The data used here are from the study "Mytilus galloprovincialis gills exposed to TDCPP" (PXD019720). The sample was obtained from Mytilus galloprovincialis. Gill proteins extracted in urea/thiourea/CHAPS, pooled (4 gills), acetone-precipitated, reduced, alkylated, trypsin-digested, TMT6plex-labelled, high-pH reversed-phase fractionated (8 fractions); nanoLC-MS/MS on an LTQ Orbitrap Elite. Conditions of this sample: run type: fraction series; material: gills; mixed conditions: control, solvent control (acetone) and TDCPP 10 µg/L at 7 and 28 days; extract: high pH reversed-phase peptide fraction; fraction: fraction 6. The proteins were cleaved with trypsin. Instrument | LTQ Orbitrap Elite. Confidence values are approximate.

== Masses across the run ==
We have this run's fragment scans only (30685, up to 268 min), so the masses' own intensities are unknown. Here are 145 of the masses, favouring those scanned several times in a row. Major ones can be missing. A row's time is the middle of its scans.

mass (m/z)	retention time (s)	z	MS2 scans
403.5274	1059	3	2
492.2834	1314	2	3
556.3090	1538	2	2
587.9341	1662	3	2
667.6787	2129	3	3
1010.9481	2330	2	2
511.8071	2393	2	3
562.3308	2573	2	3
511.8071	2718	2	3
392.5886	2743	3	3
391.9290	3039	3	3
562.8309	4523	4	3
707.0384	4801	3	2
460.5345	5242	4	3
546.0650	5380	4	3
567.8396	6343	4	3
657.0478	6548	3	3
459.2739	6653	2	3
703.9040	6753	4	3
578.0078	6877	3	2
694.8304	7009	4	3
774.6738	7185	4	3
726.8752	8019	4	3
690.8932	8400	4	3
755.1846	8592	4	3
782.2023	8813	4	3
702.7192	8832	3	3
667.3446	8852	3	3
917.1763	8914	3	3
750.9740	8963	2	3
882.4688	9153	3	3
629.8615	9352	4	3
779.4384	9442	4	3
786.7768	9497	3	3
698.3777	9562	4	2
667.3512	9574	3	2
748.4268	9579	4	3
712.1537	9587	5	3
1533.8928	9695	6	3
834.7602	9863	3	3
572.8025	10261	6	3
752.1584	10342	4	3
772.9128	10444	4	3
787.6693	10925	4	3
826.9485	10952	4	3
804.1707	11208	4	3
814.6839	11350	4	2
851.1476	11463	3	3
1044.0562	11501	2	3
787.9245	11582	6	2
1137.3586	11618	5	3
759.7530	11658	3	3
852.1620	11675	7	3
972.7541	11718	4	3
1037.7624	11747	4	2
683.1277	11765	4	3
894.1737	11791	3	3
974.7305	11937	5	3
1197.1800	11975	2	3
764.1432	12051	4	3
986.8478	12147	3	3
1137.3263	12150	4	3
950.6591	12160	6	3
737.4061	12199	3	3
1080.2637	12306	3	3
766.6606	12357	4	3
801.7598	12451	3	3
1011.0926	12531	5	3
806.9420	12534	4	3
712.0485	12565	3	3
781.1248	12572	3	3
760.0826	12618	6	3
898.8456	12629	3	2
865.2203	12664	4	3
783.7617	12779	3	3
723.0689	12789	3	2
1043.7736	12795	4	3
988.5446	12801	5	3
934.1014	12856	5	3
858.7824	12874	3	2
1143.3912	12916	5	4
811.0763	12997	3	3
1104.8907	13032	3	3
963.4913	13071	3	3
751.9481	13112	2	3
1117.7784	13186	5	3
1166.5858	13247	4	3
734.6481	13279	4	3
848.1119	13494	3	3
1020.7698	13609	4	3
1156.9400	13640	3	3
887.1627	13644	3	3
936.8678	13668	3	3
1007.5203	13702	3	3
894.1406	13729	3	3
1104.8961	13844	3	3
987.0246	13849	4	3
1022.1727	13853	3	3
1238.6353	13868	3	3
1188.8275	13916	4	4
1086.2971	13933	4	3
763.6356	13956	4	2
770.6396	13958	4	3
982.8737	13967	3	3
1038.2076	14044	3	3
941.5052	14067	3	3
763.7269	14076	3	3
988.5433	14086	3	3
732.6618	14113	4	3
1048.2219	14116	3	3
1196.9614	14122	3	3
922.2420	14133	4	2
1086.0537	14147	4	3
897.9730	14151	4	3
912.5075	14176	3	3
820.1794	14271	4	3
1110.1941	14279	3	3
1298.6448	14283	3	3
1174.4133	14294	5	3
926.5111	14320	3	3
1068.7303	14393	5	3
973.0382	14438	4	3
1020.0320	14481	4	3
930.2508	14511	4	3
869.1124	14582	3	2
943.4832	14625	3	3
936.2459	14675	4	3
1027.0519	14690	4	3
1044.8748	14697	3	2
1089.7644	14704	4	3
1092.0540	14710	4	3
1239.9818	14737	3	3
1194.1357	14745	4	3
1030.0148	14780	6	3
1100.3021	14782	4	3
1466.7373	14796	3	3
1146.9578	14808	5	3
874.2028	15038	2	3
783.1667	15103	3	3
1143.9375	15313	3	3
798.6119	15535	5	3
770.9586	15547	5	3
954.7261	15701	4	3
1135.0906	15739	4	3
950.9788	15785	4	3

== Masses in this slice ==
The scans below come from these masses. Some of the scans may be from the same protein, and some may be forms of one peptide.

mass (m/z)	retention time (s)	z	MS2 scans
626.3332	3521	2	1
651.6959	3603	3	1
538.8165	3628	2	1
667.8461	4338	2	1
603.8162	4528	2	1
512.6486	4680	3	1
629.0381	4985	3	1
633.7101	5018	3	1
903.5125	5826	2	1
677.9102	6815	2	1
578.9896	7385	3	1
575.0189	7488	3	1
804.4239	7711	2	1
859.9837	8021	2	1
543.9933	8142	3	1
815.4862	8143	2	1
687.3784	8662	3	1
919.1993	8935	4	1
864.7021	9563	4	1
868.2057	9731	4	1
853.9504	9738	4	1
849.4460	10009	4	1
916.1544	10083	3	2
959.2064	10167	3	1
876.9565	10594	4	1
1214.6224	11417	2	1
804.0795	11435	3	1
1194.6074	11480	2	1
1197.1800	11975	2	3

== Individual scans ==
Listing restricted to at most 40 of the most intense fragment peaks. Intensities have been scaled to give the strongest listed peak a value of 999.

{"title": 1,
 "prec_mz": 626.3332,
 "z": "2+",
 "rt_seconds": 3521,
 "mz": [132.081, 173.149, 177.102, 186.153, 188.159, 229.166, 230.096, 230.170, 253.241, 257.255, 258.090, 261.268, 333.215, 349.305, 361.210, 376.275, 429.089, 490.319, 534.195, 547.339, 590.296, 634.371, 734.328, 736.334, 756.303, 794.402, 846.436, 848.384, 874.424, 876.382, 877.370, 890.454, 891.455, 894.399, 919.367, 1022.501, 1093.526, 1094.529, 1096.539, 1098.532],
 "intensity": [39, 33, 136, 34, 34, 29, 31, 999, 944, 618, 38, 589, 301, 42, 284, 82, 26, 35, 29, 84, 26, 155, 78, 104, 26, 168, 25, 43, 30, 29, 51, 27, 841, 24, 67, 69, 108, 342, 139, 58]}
Annotation: 376.275 is y1 +K[TMT6plex]; 490.319 is y2 +N; 547.339 is y3 +G; 634.371 is y4 +S; 794.402 is y5 +C[Carbamidomethyl]; 891.455 is y6 +P; 361.210 is b1 +[TMT6plex]-M; 876.382 is b6; 874.424 is y6-NH3; 333.215 is a1; 590.296 is a3; 230.170 is whole tag
Peptide: [TMT6plex]-MPC[Carbamidomethyl]SGNK[TMT6plex] - 99%

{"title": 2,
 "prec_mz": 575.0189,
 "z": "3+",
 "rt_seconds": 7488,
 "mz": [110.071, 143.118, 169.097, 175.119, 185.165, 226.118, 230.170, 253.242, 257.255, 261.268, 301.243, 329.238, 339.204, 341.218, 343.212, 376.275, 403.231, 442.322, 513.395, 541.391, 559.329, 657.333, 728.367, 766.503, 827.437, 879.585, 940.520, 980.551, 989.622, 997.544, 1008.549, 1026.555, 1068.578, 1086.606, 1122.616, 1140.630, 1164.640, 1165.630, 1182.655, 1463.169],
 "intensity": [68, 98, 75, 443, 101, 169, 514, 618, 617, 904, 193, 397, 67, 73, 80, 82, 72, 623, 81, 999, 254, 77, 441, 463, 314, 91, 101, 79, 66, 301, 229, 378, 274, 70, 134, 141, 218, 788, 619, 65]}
Annotation: 175.119 is y1 +R; 403.231 is y3 +VE; 559.329 is y4 +R; 1182.655 is y11; 329.238 is b1 +[TMT6plex]-V; 442.322 is b2 +L; 541.391 is b3 +V; 766.503 is b6 +PAG; 879.585 is b7 +L; 657.333 is y5-NH3; 728.367 is y6-NH3; 827.437 is y7-NH3; 940.520 is y8-NH3; 997.544 is y9-NH3; 1068.578 is y10-NH3; 1164.640 is y11-H2O; 1165.630 is y11-NH3; 301.243 is a1; 513.395 is a3; 169.097 is internal PA; 226.118 is internal PAG; 339.204 is internal PAGL; 341.218 is internal AGLV; 230.170 is whole tag
Peptide: [TMT6plex]-VLVPAGLVADRVER - 99%

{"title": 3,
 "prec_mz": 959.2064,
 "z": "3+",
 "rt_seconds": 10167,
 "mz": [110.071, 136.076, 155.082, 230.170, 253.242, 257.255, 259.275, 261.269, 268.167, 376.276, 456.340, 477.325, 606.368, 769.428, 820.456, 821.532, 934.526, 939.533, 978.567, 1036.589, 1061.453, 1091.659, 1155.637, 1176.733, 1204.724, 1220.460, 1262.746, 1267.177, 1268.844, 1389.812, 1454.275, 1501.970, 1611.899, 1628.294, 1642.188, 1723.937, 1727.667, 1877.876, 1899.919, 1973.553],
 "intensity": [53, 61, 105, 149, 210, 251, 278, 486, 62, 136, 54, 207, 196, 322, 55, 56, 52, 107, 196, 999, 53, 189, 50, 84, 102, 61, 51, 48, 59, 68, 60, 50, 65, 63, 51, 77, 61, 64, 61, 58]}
Annotation: 376.276 is y1 +K[TMT6plex]; 477.325 is y2 +T; 606.368 is y3 +E; 769.428 is y4 +Y; 939.533 is y6 +GI; 1036.589 is y7 +P; 978.567 is b4; 1091.659 is b5 +L; 1204.724 is b6 +I; 1389.812 is b8 +GQ; 820.456 is b10 2+ +SY; 1723.937 is b11-NH3; 821.532 is a3; 1176.733 is a6; 155.082 is internal PG; 268.167 is internal PGI; 136.076 is immonium Y; 230.170 is whole tag
Peptide: [TMT6plex]-DK[TMT6plex]FELIGQSYTVPGIYETK[TMT6plex] - 99%

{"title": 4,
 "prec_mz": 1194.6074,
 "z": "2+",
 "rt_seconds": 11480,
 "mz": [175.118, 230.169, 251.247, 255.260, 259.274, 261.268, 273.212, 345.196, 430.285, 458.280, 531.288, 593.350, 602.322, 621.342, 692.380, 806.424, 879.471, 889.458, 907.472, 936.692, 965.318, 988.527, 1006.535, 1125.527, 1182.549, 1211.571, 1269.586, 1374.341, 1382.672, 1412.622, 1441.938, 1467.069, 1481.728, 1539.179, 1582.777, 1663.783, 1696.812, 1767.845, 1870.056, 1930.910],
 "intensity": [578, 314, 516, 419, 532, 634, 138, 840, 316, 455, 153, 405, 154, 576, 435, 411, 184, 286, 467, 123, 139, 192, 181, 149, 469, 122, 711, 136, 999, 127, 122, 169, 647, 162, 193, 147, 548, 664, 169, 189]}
Annotation: 175.118 is y1 +R; 531.288 is y5; 602.322 is y6 +A; 1125.527 is y11; 1182.549 is y12 +G; 1269.586 is y13 +S; 1382.672 is y14 +L; 1481.728 is y15 +V; 1582.777 is y16 +T; 1696.812 is y17 +N; 1767.845 is y18 +A; 1930.910 is y19 +Y; 345.196 is b1 +[TMT6plex]-D; 458.280 is b2 +L; 621.342 is b3 +Y; 692.380 is b4 +A; 806.424 is b5 +N; 907.472 is b6 +T; 1006.535 is b7 +V; 889.458 is b6-H2O; 988.527 is b7-H2O; 430.285 is a2; 593.350 is a3; 879.471 is a6; 230.169 is whole tag
Peptide: [TMT6plex]-DLYANTVLSGGSTMFAGIADR - 99%

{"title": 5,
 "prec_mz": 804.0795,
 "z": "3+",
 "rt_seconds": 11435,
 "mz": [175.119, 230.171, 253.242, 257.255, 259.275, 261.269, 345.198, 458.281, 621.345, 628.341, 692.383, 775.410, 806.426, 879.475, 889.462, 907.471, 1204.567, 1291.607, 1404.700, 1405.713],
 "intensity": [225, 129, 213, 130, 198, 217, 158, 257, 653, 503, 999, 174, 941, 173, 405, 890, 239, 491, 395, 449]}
Annotation: 175.119 is y1 +R; 628.341 is y6; 775.410 is y7 +F; 1204.567 is y12; 1291.607 is y13 +S; 1404.700 is y14 +L; 345.198 is b1 +[TMT6plex]-D; 458.281 is b2 +L; 621.345 is b3 +Y; 692.383 is b4 +A; 806.426 is b5 +N; 907.471 is b6 +T; 889.462 is b6-H2O; 879.475 is a6; 230.171 is whole tag; 1405.713 is y14 iso1
Peptide: [TMT6plex]-DLYANTVLSGGT[Dehydrated]TMFPGIADR - 35% / [TMT6plex]-DLYANTVLSGGTT[Dehydrated]MFPGIADR - 35% / [TMT6plex]-DLYANTVLS[Dehydrated]GGTTMFPGIADR - 15%
The fragments leave the site open.

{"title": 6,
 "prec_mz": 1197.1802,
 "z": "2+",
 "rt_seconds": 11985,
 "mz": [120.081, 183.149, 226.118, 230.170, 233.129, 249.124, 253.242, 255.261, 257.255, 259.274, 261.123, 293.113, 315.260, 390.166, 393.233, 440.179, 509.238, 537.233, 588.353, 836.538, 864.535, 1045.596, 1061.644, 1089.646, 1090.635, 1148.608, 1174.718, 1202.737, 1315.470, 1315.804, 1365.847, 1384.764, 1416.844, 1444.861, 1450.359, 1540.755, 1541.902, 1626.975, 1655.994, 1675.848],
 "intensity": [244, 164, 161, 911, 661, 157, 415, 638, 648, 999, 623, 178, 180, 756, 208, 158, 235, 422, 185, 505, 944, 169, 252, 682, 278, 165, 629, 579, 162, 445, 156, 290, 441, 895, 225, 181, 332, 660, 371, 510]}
Annotation: 393.233 is b1 +[TMT6plex]-Y; 864.535 is b3 +NK[TMT6plex]; 1089.646 is b5 +PQ; 1202.737 is b6 +I; 1315.804 is b7 +L; 1444.861 is b8 +E; 1541.902 is b9 +P; 836.538 is a3; 390.166 is internal PYE; 440.179 is internal YEF; 537.233 is internal PYEF; 120.081 is immonium F; 230.170 is whole tag
Peptide: [TMT6plex]-YNK[TMT6plex]PQILEPIPYEFIA - 90%

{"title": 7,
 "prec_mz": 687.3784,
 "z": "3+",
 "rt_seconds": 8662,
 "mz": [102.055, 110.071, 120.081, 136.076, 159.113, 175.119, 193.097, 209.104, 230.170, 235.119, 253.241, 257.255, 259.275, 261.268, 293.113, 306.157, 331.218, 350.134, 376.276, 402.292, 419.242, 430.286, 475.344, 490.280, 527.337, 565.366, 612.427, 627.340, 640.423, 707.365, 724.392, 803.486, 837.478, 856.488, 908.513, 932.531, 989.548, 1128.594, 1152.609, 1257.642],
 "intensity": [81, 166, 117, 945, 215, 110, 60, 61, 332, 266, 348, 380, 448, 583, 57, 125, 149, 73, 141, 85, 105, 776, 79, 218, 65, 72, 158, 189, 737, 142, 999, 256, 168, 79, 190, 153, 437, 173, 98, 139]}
Annotation: 175.119 is y1 +R; 306.157 is y2 +M; 419.242 is y3 +I; 490.280 is y4 +A; 627.340 is y5 +H; 724.392 is y6 +P; 837.478 is y7 +L; 908.513 is y8 +A; 1128.594 is y10 +GY; 1257.642 is y11 +E; 331.218 is b1 +[TMT6plex]-T; 430.286 is b2 +V; 527.337 is b3 +P; 640.423 is b4 +I; 803.486 is b5 +Y; 932.531 is b6 +E; 989.548 is b7 +G; 1152.609 is b8 +Y; 707.365 is y6-NH3; 402.292 is a2; 612.427 is a4; 209.104 is internal HA; 235.119 is internal PH; 293.113 is internal YE; 350.134 is internal YEG; 102.055 is immonium E; 110.071 is immonium H; 136.076 is immonium Y; 230.170 is whole tag
Peptide: [TMT6plex]-TVPIYEGYALPHAIMR - 99%

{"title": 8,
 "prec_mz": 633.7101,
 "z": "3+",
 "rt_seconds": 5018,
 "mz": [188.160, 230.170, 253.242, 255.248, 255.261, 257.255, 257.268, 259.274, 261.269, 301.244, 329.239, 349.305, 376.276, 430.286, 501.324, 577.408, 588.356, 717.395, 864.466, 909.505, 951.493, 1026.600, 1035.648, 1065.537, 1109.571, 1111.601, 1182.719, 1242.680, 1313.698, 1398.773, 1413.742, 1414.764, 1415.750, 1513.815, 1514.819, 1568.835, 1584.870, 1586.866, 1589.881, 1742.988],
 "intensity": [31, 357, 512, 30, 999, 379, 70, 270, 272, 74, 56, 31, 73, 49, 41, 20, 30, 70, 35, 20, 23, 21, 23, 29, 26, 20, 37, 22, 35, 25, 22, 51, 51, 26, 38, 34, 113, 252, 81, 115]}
Annotation: 376.276 is y1 +K[TMT6plex]; 1035.648 is y5; 1182.719 is y6 +F; 1398.773 is y8 +SE; 329.239 is b1 +[TMT6plex]-V; 430.286 is b2 +T; 501.324 is b3 +A; 588.356 is b4 +S; 717.395 is b5 +E; 864.466 is b6 +F; 951.493 is b7 +S; 1065.537 is b8 +N; 301.244 is a1; 230.170 is whole tag
Peptide: [TMT6plex]-VTASEFSNTK[TMT6plex]K[TMT6plex] - 90%

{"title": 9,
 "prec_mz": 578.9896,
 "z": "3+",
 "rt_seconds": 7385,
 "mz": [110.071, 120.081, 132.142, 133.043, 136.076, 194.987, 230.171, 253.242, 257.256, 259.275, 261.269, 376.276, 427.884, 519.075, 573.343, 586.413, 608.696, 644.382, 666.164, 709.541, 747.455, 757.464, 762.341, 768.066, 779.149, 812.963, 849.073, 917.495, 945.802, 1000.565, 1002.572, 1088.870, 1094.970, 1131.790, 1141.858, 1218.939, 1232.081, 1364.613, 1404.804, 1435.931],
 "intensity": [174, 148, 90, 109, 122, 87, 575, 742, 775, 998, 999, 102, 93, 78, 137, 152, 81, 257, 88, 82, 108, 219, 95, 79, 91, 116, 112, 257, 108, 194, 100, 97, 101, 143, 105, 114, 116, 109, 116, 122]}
Annotation: 376.276 is y1 +K[TMT6plex]; 573.343 is b3 +[TMT6plex]-EIT; 644.382 is b4 +A; 757.464 is b5 +L; 917.495 is b6 +C[Carbamidomethyl]; 133.043 is immonium C(cam); 230.171 is whole tag
Peptide: [TMT6plex]-EITALC[Carbamidomethyl]PPTM[Oxidation]K[TMT6plex] - 90%

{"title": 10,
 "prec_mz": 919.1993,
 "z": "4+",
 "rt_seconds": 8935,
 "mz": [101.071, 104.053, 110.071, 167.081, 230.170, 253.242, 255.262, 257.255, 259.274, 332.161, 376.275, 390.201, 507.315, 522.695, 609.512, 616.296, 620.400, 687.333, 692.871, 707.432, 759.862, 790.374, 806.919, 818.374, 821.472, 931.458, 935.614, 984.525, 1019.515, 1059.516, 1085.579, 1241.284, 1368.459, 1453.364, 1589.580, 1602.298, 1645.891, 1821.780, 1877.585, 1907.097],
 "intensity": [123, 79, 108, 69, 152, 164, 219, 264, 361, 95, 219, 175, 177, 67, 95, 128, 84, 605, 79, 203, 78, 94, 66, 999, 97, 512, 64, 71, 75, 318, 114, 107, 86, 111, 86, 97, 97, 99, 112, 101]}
Annotation: 376.275 is y1 +K[TMT6plex]; 507.315 is y2 +M; 620.400 is y3 +I; 707.432 is y4 +S; 821.472 is y5 +N; 1085.579 is y7 +TY; 390.201 is b1 +[TMT6plex]-C[Carbamidomethyl]; 616.296 is b3 +PE; 687.333 is b4 +A; 818.374 is b5 +M; 931.458 is b6 +L; 1059.516 is b7 +Q; 790.374 is a5; 332.161 is internal PSF; 101.071 is immonium Q; 104.053 is immonium M; 110.071 is immonium H; 230.170 is whole tag
Peptide: [TMT6plex]-C[Carbamidomethyl]PEAMLQPSFLGM[Oxidation]ESQGLHETTYNSIMK[TMT6plex] - 90%

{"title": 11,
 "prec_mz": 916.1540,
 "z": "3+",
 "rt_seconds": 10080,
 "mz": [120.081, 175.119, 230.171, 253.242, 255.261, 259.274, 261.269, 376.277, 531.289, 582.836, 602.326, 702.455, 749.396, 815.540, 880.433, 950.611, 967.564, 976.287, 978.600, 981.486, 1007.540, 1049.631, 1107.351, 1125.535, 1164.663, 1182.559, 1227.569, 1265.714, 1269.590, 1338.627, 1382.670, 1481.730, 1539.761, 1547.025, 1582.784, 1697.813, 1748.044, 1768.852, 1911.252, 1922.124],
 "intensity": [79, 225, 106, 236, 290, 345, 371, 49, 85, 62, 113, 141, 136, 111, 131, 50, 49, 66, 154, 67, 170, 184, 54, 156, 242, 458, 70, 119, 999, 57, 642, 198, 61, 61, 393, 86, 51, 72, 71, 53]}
Relative to scan 4, this peptide measures about 358.24 Da heavier. Shared peaks include scan 4's y5, y6, y11, y12, y13, y14, y15 and y16. Shifted by that mass: scan 4's b5 to 1164.663 (b6 here), b6 to 1265.714 (b7 here).
Annotation: 175.119 is y1 +R; 531.289 is y5; 602.326 is y6 +A; 749.396 is y7 +F; 880.433 is y8 +M; 981.486 is y9 +T; 1125.535 is y11 +GS; 1182.559 is y12 +G; 1269.590 is y13 +S; 1382.670 is y14 +L; 1481.730 is y15 +V; 1582.784 is y16 +T; 1697.813 is y17 +N[Deamidated]; 1768.852 is y18 +A; 702.455 is b2 +[TMT6plex]-K[TMT6plex]D; 815.540 is b3 +L; 978.600 is b4 +Y; 1049.631 is b5 +A; 1164.663 is b6 +N[Deamidated]; 582.836 is b6 2+; 1265.714 is b7 +T; 950.611 is a4; 120.081 is immonium F; 230.171 is whole tag
Peptide: [TMT6plex]-K[TMT6plex]DLYAN[Deamidated]TVLSGGSTMFAGIADR - 99%

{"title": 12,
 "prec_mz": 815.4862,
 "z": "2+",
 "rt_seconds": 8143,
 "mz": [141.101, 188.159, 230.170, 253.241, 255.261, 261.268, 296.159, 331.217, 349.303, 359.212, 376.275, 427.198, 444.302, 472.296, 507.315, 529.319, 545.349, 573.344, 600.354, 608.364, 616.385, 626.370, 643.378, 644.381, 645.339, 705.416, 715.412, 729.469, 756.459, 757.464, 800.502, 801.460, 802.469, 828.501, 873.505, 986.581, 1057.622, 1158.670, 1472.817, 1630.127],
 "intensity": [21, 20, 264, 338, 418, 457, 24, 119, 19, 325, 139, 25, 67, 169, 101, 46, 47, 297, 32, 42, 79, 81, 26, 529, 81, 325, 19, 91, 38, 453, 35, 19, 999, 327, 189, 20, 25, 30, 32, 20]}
Annotation: 376.275 is y1 +K[TMT6plex]; 507.315 is y2 +M; 608.364 is y3 +T; 705.416 is y4 +P; 802.469 is y5 +P; 873.505 is y6 +A; 986.581 is y7 +L; 1057.622 is y8 +A; 529.319 is y8 2+; 1158.670 is y9 +T; 359.212 is b1 +[TMT6plex]-E; 472.296 is b2 +I; 573.344 is b3 +T; 644.381 is b4 +A; 757.464 is b5 +L; 828.501 is b6 +A; 626.370 is b4-H2O; 331.217 is a1; 444.302 is a2; 545.349 is a3; 616.385 is a4; 729.469 is a5; 800.502 is a6; 296.159 is internal PPT; 427.198 is internal PPTM; 230.170 is whole tag
Peptide: [TMT6plex]-EITALAPPTMK[TMT6plex] - 99%

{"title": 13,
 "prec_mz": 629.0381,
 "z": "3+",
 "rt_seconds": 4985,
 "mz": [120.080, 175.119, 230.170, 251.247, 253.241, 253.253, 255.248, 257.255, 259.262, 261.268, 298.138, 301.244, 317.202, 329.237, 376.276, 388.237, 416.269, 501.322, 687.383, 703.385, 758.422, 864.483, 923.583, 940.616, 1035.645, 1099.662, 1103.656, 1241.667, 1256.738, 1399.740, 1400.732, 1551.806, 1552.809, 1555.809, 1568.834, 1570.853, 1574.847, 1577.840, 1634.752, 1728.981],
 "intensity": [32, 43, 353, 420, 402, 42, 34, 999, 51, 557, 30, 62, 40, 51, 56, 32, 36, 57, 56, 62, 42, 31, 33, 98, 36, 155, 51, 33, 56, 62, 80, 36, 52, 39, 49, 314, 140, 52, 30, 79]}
Annotation: 376.276 is y1 +K[TMT6plex]; 1035.645 is y5; 329.237 is b1 +[TMT6plex]-V; 416.269 is b2 +S; 703.385 is b5 +ASE; 301.244 is a1; 120.080 is immonium F; 230.170 is whole tag
Peptide: [TMT6plex]-VSASEFSNTK[TMT6plex]K[TMT6plex] - 90%

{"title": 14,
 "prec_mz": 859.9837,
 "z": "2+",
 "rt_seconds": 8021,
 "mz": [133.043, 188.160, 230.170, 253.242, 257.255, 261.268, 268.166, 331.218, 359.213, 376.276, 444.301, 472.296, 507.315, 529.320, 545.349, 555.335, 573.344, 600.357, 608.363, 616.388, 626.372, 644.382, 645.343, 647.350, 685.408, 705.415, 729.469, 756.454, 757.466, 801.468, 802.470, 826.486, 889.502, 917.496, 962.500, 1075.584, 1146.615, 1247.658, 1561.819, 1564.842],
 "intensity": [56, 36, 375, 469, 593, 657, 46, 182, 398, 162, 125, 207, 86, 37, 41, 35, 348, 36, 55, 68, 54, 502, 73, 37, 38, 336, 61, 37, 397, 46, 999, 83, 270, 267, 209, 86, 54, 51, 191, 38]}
Against scan 9, this peptide measures about 15.99 Da lighter. Recurring here: that scan's b3, b4, b5, b6 and y1.
Annotation: 376.276 is y1 +K[TMT6plex]; 507.315 is y2 +M; 608.363 is y3 +T; 705.415 is y4 +P; 802.470 is y5 +P; 962.500 is y6 +C[Carbamidomethyl]; 1075.584 is y7 +L; 1146.615 is y8 +A; 1247.658 is y9 +T; 359.213 is b1 +[TMT6plex]-E; 472.296 is b2 +I; 573.344 is b3 +T; 644.382 is b4 +A; 757.466 is b5 +L; 917.496 is b6 +C[Carbamidomethyl]; 555.335 is b3-H2O; 626.372 is b4-H2O; 331.218 is a1; 444.301 is a2; 545.349 is a3; 616.388 is a4; 729.469 is a5; 889.502 is a6; 133.043 is immonium C(cam); 230.170 is whole tag
Peptide: [TMT6plex]-EITALC[Carbamidomethyl]PPTMK[TMT6plex] - 99%

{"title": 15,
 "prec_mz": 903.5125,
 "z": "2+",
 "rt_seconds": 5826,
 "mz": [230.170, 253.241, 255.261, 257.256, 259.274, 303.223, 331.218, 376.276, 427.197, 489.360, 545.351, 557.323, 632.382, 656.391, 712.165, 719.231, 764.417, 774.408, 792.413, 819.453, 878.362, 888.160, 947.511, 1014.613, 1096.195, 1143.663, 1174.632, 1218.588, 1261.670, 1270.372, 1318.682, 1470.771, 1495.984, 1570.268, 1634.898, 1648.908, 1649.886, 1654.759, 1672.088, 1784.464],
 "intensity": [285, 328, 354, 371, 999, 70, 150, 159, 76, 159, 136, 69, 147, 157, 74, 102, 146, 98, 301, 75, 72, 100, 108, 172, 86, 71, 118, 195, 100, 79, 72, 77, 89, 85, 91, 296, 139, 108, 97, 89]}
Annotation: 376.276 is y1 +K[TMT6plex]; 489.360 is y2 +I; 1014.613 is y7; 1261.670 is y9 +SC[Carbamidomethyl]; 331.218 is b1 +[TMT6plex]-T; 545.351 is b3 +TL; 632.382 is b4 +S; 792.413 is b5 +C[Carbamidomethyl]; 1218.588 is b9; 774.408 is b5-H2O; 303.223 is a1; 764.417 is a5; 427.197 is internal PSNQ; 230.170 is whole tag
Peptide: [TMT6plex]-TTLSC[Carbamidomethyl]PSNQVIK[TMT6plex] - 99%

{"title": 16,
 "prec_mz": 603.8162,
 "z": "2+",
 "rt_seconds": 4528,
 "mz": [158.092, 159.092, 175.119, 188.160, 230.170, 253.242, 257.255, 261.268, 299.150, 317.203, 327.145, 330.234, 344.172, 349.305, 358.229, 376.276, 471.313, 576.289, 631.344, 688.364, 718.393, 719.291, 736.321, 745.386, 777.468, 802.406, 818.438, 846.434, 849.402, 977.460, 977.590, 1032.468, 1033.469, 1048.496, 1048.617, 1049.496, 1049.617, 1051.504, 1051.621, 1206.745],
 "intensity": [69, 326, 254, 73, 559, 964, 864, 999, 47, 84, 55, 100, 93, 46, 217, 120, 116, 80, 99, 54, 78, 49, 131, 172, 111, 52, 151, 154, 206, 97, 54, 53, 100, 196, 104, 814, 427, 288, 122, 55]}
Annotation: 175.119 is y1 +R; 576.289 is y5; 736.321 is y6 +C[Carbamidomethyl]; 849.402 is y7 +I; 358.229 is b1 +[TMT6plex]-Q; 471.313 is b2 +I; 631.344 is b3 +C[Carbamidomethyl]; 688.364 is b4 +G; 745.386 is b5 +G; 846.434 is b6 +T; 158.092 is y1-NH3; 344.172 is y2-NH3; 719.291 is y6-NH3; 330.234 is a1; 818.438 is a6; 159.092 is immonium W; 230.170 is whole tag
Peptide: [TMT6plex]-QIC[Carbamidomethyl]GGTWR - 99%

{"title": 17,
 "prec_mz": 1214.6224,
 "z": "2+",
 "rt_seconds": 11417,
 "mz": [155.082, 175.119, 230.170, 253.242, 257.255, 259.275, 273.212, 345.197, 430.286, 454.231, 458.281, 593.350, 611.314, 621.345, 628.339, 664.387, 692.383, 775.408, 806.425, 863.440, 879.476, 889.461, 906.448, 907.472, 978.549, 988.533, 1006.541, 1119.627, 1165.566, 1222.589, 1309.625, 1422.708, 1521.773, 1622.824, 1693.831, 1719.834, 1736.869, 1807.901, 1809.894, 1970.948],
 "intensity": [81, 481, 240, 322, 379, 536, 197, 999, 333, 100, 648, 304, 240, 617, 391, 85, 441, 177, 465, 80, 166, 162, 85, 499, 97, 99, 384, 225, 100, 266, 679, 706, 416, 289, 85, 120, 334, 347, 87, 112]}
Annotation: 175.119 is y1 +R; 628.339 is y6; 775.408 is y7 +F; 906.448 is y8 +M; 1165.566 is y11 +GTT; 1222.589 is y12 +G; 1309.625 is y13 +S; 1422.708 is y14 +L; 1521.773 is y15 +V; 1622.824 is y16 +T; 1736.869 is y17 +N; 1807.901 is y18 +A; 1970.948 is y19 +Y; 345.197 is b1 +[TMT6plex]-D; 458.281 is b2 +L; 621.345 is b3 +Y; 692.383 is b4 +A; 806.425 is b5 +N; 907.472 is b6 +T; 1006.541 is b7 +V; 1119.627 is b8 +L; 611.314 is y6-NH3; 1719.834 is y17-NH3; 889.461 is b6-H2O; 988.533 is b7-H2O; 430.286 is a2; 593.350 is a3; 664.387 is a4; 879.476 is a6; 978.549 is a7; 155.082 is internal PG; 454.231 is internal PGIAD; 230.170 is whole tag
Peptide: [TMT6plex]-DLYANTVLSGGTTMFPGIADR - 99%

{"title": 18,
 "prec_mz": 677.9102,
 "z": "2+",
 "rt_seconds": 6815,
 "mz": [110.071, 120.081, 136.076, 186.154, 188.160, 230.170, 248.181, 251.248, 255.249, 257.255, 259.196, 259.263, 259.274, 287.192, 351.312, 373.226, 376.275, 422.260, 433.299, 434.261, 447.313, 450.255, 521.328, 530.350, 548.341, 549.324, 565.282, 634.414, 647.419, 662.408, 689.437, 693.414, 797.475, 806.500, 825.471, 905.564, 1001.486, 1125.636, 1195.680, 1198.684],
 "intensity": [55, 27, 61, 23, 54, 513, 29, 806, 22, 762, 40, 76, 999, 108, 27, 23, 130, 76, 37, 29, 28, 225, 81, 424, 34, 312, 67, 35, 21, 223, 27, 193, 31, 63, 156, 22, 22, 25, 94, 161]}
Annotation: 376.275 is y1 +K[TMT6plex]; 433.299 is y2 +G; 530.350 is y3 +P; 693.414 is y4 +Y; 806.500 is y5 +I; 905.564 is y6 +V; 287.192 is b1 +[TMT6plex]-G; 450.255 is b2 +Y; 549.324 is b3 +V; 662.408 is b4 +I; 825.471 is b5 +Y; 259.196 is a1; 422.260 is a2; 521.328 is a3; 634.414 is a4; 797.475 is a5; 136.076 is immonium Y; 230.170 is whole tag
Peptide: [TMT6plex]-GYVIYPGK[TMT6plex] - 99%

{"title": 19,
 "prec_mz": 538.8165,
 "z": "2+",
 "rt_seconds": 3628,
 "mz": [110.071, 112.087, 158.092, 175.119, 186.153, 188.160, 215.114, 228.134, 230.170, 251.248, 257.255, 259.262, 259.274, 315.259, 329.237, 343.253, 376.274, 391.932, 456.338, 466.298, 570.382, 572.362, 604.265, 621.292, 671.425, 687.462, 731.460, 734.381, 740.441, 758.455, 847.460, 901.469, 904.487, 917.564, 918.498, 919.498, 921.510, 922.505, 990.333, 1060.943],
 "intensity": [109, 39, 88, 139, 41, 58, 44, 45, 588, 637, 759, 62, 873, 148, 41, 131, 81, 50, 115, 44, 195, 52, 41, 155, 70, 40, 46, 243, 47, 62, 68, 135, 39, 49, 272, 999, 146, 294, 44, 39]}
Annotation: 175.119 is y1 +R; 621.292 is y6; 734.381 is y7 +L; 343.253 is b1 +[TMT6plex]-I; 456.338 is b2 +L; 570.382 is b3 +N; 671.425 is b4 +T; 758.455 is b5 +S; 158.092 is y1-NH3; 215.114 is y2-NH3; 604.265 is y6-NH3; 740.441 is b5-H2O; 315.259 is a1; 112.087 is immonium R-NH3; 230.170 is whole tag
Peptide: [TMT6plex]-ILNTSSGR - 99%

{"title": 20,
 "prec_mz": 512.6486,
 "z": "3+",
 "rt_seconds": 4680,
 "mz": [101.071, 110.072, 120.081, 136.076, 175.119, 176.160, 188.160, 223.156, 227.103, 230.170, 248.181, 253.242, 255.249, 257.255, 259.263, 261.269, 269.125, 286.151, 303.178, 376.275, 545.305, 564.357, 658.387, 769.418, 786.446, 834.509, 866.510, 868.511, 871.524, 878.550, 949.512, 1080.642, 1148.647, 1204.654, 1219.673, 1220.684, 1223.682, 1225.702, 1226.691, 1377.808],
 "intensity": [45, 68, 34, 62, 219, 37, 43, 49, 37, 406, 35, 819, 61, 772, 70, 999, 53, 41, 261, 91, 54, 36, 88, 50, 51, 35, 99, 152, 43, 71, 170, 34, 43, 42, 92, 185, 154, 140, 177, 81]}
Annotation: 175.119 is y1 +R; 303.178 is y2 +Q; 545.305 is y4 +IE; 658.387 is y5 +L; 786.446 is y6 +Q; 949.512 is y7 +Y; 878.550 is b3 +[TMT6plex]-K[TMT6plex]YQ; 286.151 is y2-NH3; 769.418 is y6-NH3; 101.071 is immonium Q; 136.076 is immonium Y; 230.170 is whole tag
Peptide: [TMT6plex]-K[TMT6plex]YQLIEQR - 99%

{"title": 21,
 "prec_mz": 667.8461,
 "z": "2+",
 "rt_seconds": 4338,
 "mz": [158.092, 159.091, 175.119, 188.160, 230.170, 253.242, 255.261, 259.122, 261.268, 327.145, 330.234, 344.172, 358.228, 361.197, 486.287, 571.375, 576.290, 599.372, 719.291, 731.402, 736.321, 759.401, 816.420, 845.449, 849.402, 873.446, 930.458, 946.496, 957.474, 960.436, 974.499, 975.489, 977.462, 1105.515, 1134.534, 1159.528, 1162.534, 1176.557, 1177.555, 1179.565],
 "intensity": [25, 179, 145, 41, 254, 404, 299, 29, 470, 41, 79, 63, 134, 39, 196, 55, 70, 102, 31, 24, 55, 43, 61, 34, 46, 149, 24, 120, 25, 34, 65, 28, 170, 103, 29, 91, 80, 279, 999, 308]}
Against scan 16, this peptide measures about 128.06 Da heavier. The peaks in common include scan 16's b1, y1, y5, y6 and y7. Moved by the same mass: that scan's b2 to 599.372 (b3 here), b3 to 759.401 (b4 here), b4 to 816.420 (b5 here), b5 to 873.446 (b6 here), b6 to 974.499 (b7 here).
Annotation: 175.119 is y1 +R; 361.197 is y2 +W; 576.290 is y5 +GGT; 736.321 is y6 +C[Carbamidomethyl]; 849.402 is y7 +I; 977.462 is y8 +Q; 358.228 is b1 +[TMT6plex]-Q; 486.287 is b2 +Q; 599.372 is b3 +I; 759.401 is b4 +C[Carbamidomethyl]; 816.420 is b5 +G; 873.446 is b6 +G; 974.499 is b7 +T; 158.092 is y1-NH3; 344.172 is y2-NH3; 719.291 is y6-NH3; 960.436 is y8-NH3; 957.474 is b7-NH3; 330.234 is a1; 571.375 is a3; 731.402 is a4; 845.449 is a6; 946.496 is a7; 159.091 is immonium W; 230.170 is whole tag
Peptide: [TMT6plex]-QQIC[Carbamidomethyl]GGTWR - 99%

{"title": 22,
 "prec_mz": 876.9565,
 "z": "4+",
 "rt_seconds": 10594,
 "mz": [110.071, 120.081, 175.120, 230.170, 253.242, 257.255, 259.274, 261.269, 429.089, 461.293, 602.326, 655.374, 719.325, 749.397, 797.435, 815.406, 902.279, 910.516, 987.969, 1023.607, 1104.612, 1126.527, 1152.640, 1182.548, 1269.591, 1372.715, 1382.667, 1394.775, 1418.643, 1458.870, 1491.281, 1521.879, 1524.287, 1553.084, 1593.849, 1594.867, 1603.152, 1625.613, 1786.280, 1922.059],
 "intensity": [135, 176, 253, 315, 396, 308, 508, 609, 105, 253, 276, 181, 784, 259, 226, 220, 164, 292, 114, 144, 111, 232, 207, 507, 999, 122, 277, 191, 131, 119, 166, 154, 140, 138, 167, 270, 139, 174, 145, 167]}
Annotation: 175.120 is y1 +R; 602.326 is y6; 749.397 is y7 +F; 1182.548 is y12; 1269.591 is y13 +S; 1382.667 is y14 +L; 719.325 is b4; 1491.281 is y26-H2O 2+; 1152.640 is b16-H2O 2+; 120.081 is immonium F; 230.170 is whole tag
Peptide: [TMT6plex]-C[Carbamidomethyl]DVDIRK[TMT6plex]DLYANTVLSGGSTMFAGIADR via the M+1 peak - 90%

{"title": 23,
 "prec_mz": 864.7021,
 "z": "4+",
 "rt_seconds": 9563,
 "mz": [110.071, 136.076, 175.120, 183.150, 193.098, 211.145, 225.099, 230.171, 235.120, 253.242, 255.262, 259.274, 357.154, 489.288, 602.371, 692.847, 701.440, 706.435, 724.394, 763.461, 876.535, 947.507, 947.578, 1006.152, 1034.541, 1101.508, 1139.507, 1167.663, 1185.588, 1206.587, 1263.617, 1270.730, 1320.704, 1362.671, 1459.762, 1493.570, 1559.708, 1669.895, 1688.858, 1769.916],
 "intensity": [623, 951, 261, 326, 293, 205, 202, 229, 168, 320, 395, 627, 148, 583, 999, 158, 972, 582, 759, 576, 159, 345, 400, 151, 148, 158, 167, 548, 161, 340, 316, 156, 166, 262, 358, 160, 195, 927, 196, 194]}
Annotation: 175.120 is y1 +R; 763.461 is y6; 876.535 is y7 +L; 947.578 is y8 +A; 1167.663 is y10 +GY; 1459.762 is y12 +YE; 1669.895 is y14 +PI; 489.288 is b3 +[TMT6plex]-TTG; 602.371 is b4 +I; 701.440 is b5 +V; 947.507 is b7 +MD; 1034.541 is b8 +S; 1206.587 is b10 +GD; 1263.617 is b11 +G; 1362.671 is b12 +V; 183.150 is internal PI-CO; 211.145 is internal PI; 225.099 is internal SH; 110.071 is immonium H; 136.076 is immonium Y; 230.171 is whole tag
Peptide: [TMT6plex]-TTGIVMDSGDGVSHTVPIYEGYALPH[Carbamidomethyl]AILR - 65%

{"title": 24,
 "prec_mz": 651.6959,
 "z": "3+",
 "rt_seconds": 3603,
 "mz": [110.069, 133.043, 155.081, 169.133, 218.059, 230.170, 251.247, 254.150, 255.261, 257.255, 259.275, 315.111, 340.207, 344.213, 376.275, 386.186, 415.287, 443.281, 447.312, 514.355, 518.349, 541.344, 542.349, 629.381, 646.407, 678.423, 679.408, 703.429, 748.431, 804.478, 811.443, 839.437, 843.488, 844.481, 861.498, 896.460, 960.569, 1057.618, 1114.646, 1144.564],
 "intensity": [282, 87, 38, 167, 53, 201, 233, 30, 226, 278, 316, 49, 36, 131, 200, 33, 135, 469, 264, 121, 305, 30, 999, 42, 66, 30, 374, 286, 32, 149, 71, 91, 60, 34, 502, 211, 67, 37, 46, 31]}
Annotation: 376.275 is y1 +K[TMT6plex]; 447.312 is y2 +A; 518.349 is y3 +A; 646.407 is y4 +Q; 703.429 is y5 +G; 804.478 is y6 +T; 861.498 is y7 +G; 960.569 is y8 +V; 1057.618 is y9 +P; 1114.646 is y10 +G; 344.213 is b1 +[TMT6plex]-N; 443.281 is b2 +V; 542.349 is b3 +V; 679.408 is b4 +H; 340.207 is b4 2+; 839.437 is b5 +C[Carbamidomethyl]; 896.460 is b6 +G; 629.381 is y4-NH3; 843.488 is y7-H2O; 415.287 is a2; 514.355 is a3; 811.443 is a5; 155.081 is internal GP; 218.059 is internal C[Carbamidomethyl]G; 254.150 is internal GPV; 315.111 is internal C[Carbamidomethyl]GP; 110.069 is immonium H; 133.043 is immonium C(cam); 230.170 is whole tag
Peptide: [TMT6plex]-NVVHC[Carbamidomethyl]GPVGTGQAAK[TMT6plex] - 99%

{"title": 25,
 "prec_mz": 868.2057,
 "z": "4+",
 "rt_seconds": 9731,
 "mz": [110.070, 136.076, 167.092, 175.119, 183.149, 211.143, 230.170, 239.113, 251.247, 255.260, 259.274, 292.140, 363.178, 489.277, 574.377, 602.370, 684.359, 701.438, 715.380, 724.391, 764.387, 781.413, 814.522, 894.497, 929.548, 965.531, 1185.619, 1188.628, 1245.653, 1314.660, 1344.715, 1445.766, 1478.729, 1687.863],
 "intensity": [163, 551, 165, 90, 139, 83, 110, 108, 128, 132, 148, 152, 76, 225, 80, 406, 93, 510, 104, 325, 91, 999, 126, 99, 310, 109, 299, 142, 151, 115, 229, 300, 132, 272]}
Annotation: 175.119 is y1 +R; 684.359 is y5; 781.413 is y6 +P; 894.497 is y7 +L; 965.531 is y8 +A; 1185.619 is y10 +GY; 1314.660 is y11 +E; 1687.863 is y14 +PIY; 602.370 is b4; 701.438 is b5 +V; 814.522 is b6 +L; 929.548 is b7 +D; 1188.628 is b10 +SGD; 1245.653 is b11 +G; 1344.715 is b12 +V; 1445.766 is b13 +T; 764.387 is y6-NH3; 574.377 is a4; 183.149 is internal PI-CO; 211.143 is internal PI; 239.113 is internal TH; 292.140 is internal PH[Carbamidomethyl]; 363.178 is internal PH[Carbamidomethyl]A; 110.070 is immonium H; 136.076 is immonium Y; 230.170 is whole tag
Peptide: [TMT6plex]-TTGIVLDSGDGVTHTVPIYEGYALPH[Carbamidomethyl]AIMR - 60% / [TMT6plex]-TTGIVLDSGDGVTHTVPIYEGYALPHAIM[Carbamidomethyl]R - 15%
The fragments leave the site open.

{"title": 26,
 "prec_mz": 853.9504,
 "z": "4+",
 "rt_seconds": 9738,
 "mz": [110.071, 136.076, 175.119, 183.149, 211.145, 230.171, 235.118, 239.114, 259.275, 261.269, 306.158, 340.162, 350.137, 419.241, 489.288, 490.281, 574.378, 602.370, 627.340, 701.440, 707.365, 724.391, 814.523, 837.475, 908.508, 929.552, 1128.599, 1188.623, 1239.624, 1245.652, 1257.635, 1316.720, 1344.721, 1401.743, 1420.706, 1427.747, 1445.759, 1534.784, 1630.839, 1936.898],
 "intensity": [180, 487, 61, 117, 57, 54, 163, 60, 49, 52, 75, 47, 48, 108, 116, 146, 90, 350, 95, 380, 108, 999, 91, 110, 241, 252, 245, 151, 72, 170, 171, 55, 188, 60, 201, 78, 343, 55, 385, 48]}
Against scan 7, the neutral mass is about 1352.66 Da heavier. The peaks in common include scan 7's y3, y4, y5, y6, y7, y8, y10 and y11.
Annotation: 175.119 is y1 +R; 306.158 is y2 +M; 419.241 is y3 +I; 490.281 is y4 +A; 627.340 is y5 +H; 724.391 is y6 +P; 837.475 is y7 +L; 908.508 is y8 +A; 1128.599 is y10 +GY; 1257.635 is y11 +E; 1420.706 is y12 +Y; 1630.839 is y14 +PI; 489.288 is b3 +[TMT6plex]-TTG; 602.370 is b4 +I; 701.440 is b5 +V; 814.523 is b6 +L; 929.552 is b7 +D; 1188.623 is b10 +SGD; 1245.652 is b11 +G; 1344.721 is b12 +V; 1445.759 is b13 +T; 707.365 is y6-NH3; 1239.624 is y11-H2O; 1427.747 is b13-H2O; 574.378 is a4; 1316.720 is a12; 183.149 is internal PI-CO; 211.145 is internal PI; 235.118 is internal PH; 239.114 is internal TH; 340.162 is internal THT; 350.137 is internal YEG; 110.071 is immonium H; 136.076 is immonium Y; 230.171 is whole tag
Peptide: [TMT6plex]-TTGIVLDSGDGVTHTVPIYEGYALPHAIMR - 99%

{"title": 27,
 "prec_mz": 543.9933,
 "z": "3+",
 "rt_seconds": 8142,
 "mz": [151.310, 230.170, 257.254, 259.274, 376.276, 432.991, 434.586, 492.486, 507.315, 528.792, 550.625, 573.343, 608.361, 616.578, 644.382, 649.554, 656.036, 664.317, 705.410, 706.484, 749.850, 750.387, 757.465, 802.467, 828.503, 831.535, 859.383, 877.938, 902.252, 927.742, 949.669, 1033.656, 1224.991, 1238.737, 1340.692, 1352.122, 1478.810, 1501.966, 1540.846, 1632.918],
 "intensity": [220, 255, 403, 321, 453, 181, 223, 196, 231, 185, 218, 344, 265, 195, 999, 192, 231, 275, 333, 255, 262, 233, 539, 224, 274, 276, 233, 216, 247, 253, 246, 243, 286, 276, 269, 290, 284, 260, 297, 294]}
Same neutral mass as scan 12, at another charge and at about the same time. Shared peaks include that scan's b4, b5, b6, y1, y2, y3, y4 and y5.
Annotation: 376.276 is y1 +K[TMT6plex]; 507.315 is y2 +M; 608.361 is y3 +T; 705.410 is y4 +P; 802.467 is y5 +P; 573.343 is b3 +[TMT6plex]-EIT; 644.382 is b4 +A; 757.465 is b5 +L; 828.503 is b6 +A; 230.170 is whole tag
Peptide: [TMT6plex]-EITALAPPTMK[TMT6plex] - 99%

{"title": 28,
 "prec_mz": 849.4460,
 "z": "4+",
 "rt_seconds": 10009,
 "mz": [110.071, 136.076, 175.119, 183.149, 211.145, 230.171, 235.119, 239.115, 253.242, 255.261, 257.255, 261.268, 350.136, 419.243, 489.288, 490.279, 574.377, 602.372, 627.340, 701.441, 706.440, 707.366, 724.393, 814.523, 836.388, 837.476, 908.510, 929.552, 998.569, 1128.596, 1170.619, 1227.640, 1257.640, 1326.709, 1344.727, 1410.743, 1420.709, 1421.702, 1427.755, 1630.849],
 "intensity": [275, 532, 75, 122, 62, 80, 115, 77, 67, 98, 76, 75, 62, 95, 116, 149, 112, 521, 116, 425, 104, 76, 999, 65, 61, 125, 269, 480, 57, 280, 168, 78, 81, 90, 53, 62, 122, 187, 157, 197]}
Against scan 26, the neutral mass is about 18.02 Da lighter. The peaks in common include scan 26's y5, y6, y7, y8, y10, y11, y12 and y14. Shifted by that mass: that scan's b10 to 1170.619, b11 to 1227.640, b12 to 1326.709, b13 to 1427.755.
Annotation: 175.119 is y1 +R; 419.243 is y3 +IM; 490.279 is y4 +A; 627.340 is y5 +H; 724.393 is y6 +P; 837.476 is y7 +L; 908.510 is y8 +A; 1128.596 is y10 +GY; 1257.640 is y11 +E; 1420.709 is y12 +Y; 1630.849 is y14 +PI; 489.288 is b3 +[TMT6plex]-TTG; 602.372 is b4 +I; 701.441 is b5 +V; 814.523 is b6 +L; 929.552 is b7 +D; 998.569 is b8 +S[Dehydrated]; 1170.619 is b10 +GD; 1227.640 is b11 +G; 1326.709 is b12 +V; 1427.755 is b13 +T; 707.366 is y6-NH3; 574.377 is a4; 183.149 is internal PI-CO; 211.145 is internal PI; 235.119 is internal PH; 239.115 is internal TH; 350.136 is internal YEG; 110.071 is immonium H; 136.076 is immonium Y; 230.171 is whole tag; 1421.702 is y12 iso1
Peptide: [TMT6plex]-TTGIVLDS[Dehydrated]GDGVTHTVPIYEGYALPHAIMR - 75% / [TMT6plex]-TTGIVLDSGD[Dehydrated]GVTHTVPIYEGYALPHAIMR - 10%
The fragments leave the site open.

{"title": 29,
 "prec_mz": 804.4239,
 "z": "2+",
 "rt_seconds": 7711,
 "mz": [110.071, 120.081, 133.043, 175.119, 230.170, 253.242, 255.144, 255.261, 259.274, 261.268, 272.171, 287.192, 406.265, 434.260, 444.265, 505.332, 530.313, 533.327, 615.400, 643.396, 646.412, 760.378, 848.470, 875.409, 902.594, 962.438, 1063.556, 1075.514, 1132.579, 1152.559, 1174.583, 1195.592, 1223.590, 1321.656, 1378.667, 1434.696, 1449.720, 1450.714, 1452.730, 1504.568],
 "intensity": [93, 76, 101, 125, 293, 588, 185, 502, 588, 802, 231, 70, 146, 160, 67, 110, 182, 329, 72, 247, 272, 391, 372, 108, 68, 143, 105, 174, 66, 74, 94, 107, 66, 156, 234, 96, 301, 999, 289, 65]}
Annotation: 175.119 is y1 +R; 272.171 is y2 +P; 760.378 is y6; 875.409 is y7 +D; 962.438 is y8 +S; 1075.514 is y9 +L; 1174.583 is y10 +V; 1321.656 is y11 +F; 287.192 is b1 +[TMT6plex]-G; 434.260 is b2 +F; 533.327 is b3 +V; 646.412 is b4 +L; 848.470 is b6 +SD; 1063.556 is b8 +NT; 1223.590 is b9 +C[Carbamidomethyl]; 255.144 is y2-NH3; 406.265 is a2; 505.332 is a3; 1195.592 is a9; 120.081 is immonium F; 133.043 is immonium C(cam); 230.170 is whole tag
Peptide: [TMT6plex]-GFVLSDNTC[Carbamidomethyl]IPR - 99%

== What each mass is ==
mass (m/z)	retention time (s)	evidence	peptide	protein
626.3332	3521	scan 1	[TMT6plex]-MPC[Carbamidomethyl]SGNK[TMT6plex]	Zonadhesin (A0A8B6D481)
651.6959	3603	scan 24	[TMT6plex]-NVVHC[Carbamidomethyl]GPVGTGQAAK[TMT6plex]	3-hydroxyisobutyrate dehydrogenase (A0A8B6EHW7)
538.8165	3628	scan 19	[TMT6plex]-ILNTSSGR	3-hydroxyisobutyrate dehydrogenase (A0A8B6EHW7)
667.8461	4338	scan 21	[TMT6plex]-QQIC[Carbamidomethyl]GGTWR	Zonadhesin (A0A8B6D481)
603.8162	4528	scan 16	[TMT6plex]-QIC[Carbamidomethyl]GGTWR	Zonadhesin (A0A8B6D481)
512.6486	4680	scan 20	[TMT6plex]-K[TMT6plex]YQLIEQR	Uncharacterized protein (A0A8B6HDP9)
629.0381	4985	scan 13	[TMT6plex]-VSASEFSNTK[TMT6plex]K[TMT6plex]	a variant or close relative of EF-hand domain-containing protein (A0A8B6HUJ9)
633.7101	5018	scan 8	[TMT6plex]-VTASEFSNTK[TMT6plex]K[TMT6plex]	EF-hand domain-containing protein (A0A8B6HUJ9)
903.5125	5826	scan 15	[TMT6plex]-TTLSC[Carbamidomethyl]PSNQVIK[TMT6plex]	Zonadhesin (A0A8B6D481)
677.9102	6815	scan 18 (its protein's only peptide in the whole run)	[TMT6plex]-GYVIYPGK[TMT6plex]	Alanine--glyoxylate aminotransferase (A0A8B6CXJ2) (rests on one peptide)
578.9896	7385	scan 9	[TMT6plex]-EITALC[Carbamidomethyl]PPTM[Oxidation]K[TMT6plex]	a variant or close relative of Actin (A0A8B6GYR0)
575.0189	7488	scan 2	[TMT6plex]-VLVPAGLVADRVER	Hypoxanthine phosphoribosyltransferase (A0A8B6GN96)
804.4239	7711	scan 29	[TMT6plex]-GFVLSDNTC[Carbamidomethyl]IPR	Zonadhesin (A0A8B6D481)
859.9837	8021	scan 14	[TMT6plex]-EITALC[Carbamidomethyl]PPTMK[TMT6plex]	a variant or close relative of Actin (A0A8B6GYR0)
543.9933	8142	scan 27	[TMT6plex]-EITALAPPTMK[TMT6plex]	Actin (A0A8B6GYR0)
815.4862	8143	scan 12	[TMT6plex]-EITALAPPTMK[TMT6plex]	Actin (A0A8B6GYR0)
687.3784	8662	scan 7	[TMT6plex]-TVPIYEGYALPHAIMR	Actin (A0A8B6GYR0)
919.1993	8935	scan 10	[TMT6plex]-C[Carbamidomethyl]PEAMLQPSFLGM[Oxidation]ESQGLHETTYNSIMK[TMT6plex]	a variant or close relative of Actin (A0A8B6GYR0)
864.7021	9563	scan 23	[TMT6plex]-TTGIVMDSGDGVSHTVPIYEGYALPH[Carbamidomethyl]AILR (uncertain)	a variant or close relative of Actin (A0A8B6GYR0), if the peptide is right
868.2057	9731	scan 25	[TMT6plex]-TTGIVLDSGDGVTHTVPIYEGYALPH[Carbamidomethyl]AIMR (uncertain)	a variant or close relative of Actin (A0A8B6GYR0), if the peptide is right
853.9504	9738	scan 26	[TMT6plex]-TTGIVLDSGDGVTHTVPIYEGYALPHAIMR	a variant or close relative of Actin (A0A8B6GYR0)
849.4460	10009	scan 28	[TMT6plex]-TTGIVLDS[Dehydrated]GDGVTHTVPIYEGYALPHAIMR (site uncertain)	a variant or close relative of Actin (A0A8B6GYR0)
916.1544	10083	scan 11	[TMT6plex]-K[TMT6plex]DLYAN[Deamidated]TVLSGGSTMFAGIADR	a variant or close relative of Actin (A0A8B6GYR0)
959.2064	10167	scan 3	[TMT6plex]-DK[TMT6plex]FELIGQSYTVPGIYETK[TMT6plex]	Zonadhesin (A0A8B6D481)
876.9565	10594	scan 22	[TMT6plex]-C[Carbamidomethyl]DVDIRK[TMT6plex]DLYANTVLSGGSTMFAGIADR via the M+1 peak	a variant or close relative of Actin (A0A8B6GYR0)
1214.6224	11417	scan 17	[TMT6plex]-DLYANTVLSGGTTMFPGIADR	a variant or close relative of Actin (A0A8B6GYR0)
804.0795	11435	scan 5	[TMT6plex]-DLYANTVLSGGT[Dehydrated]TMFPGIADR (site uncertain)	a variant or close relative of Actin (A0A8B6GYR0)
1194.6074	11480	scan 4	[TMT6plex]-DLYANTVLSGGSTMFAGIADR	a variant or close relative of Actin (A0A8B6GYR0)
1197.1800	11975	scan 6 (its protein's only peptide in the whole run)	[TMT6plex]-YNK[TMT6plex]PQILEPIPYEFIA	Large ribosomal subunit protein eL21 (A0A8B6DM16) (rests on one peptide)

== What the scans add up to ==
- Scans 1, 3, 15, 16, 21 and 29: 6 peptides of Zonadhesin (MGAL_10B036615, A0A8B6D481). These scans cover residues 33-44, 313-320, 619-634, 996-1007 and 1382-1400 of its 2485 residues.
- Scans 4, 5, 7, 9, 10, 11, 12, 14, 17, 22, 26, 27 and 28: 9 peptides of Actin (MGAL_10B092169A, A0A8B6GYR0) or of its close relatives. Scans 23 and 25 may belong here too.
- Scans 8 and 13: 2 peptides of EF-hand domain-containing protein (MGAL_10B022822, A0A8B6HUJ9) or of its close relatives.
- Scans 19 and 24: 2 peptides of 3-hydroxyisobutyrate dehydrogenase (MGAL_10B085375, A0A8B6EHW7). These scans cover residues 199-213 and 247-254 of its 341 residues.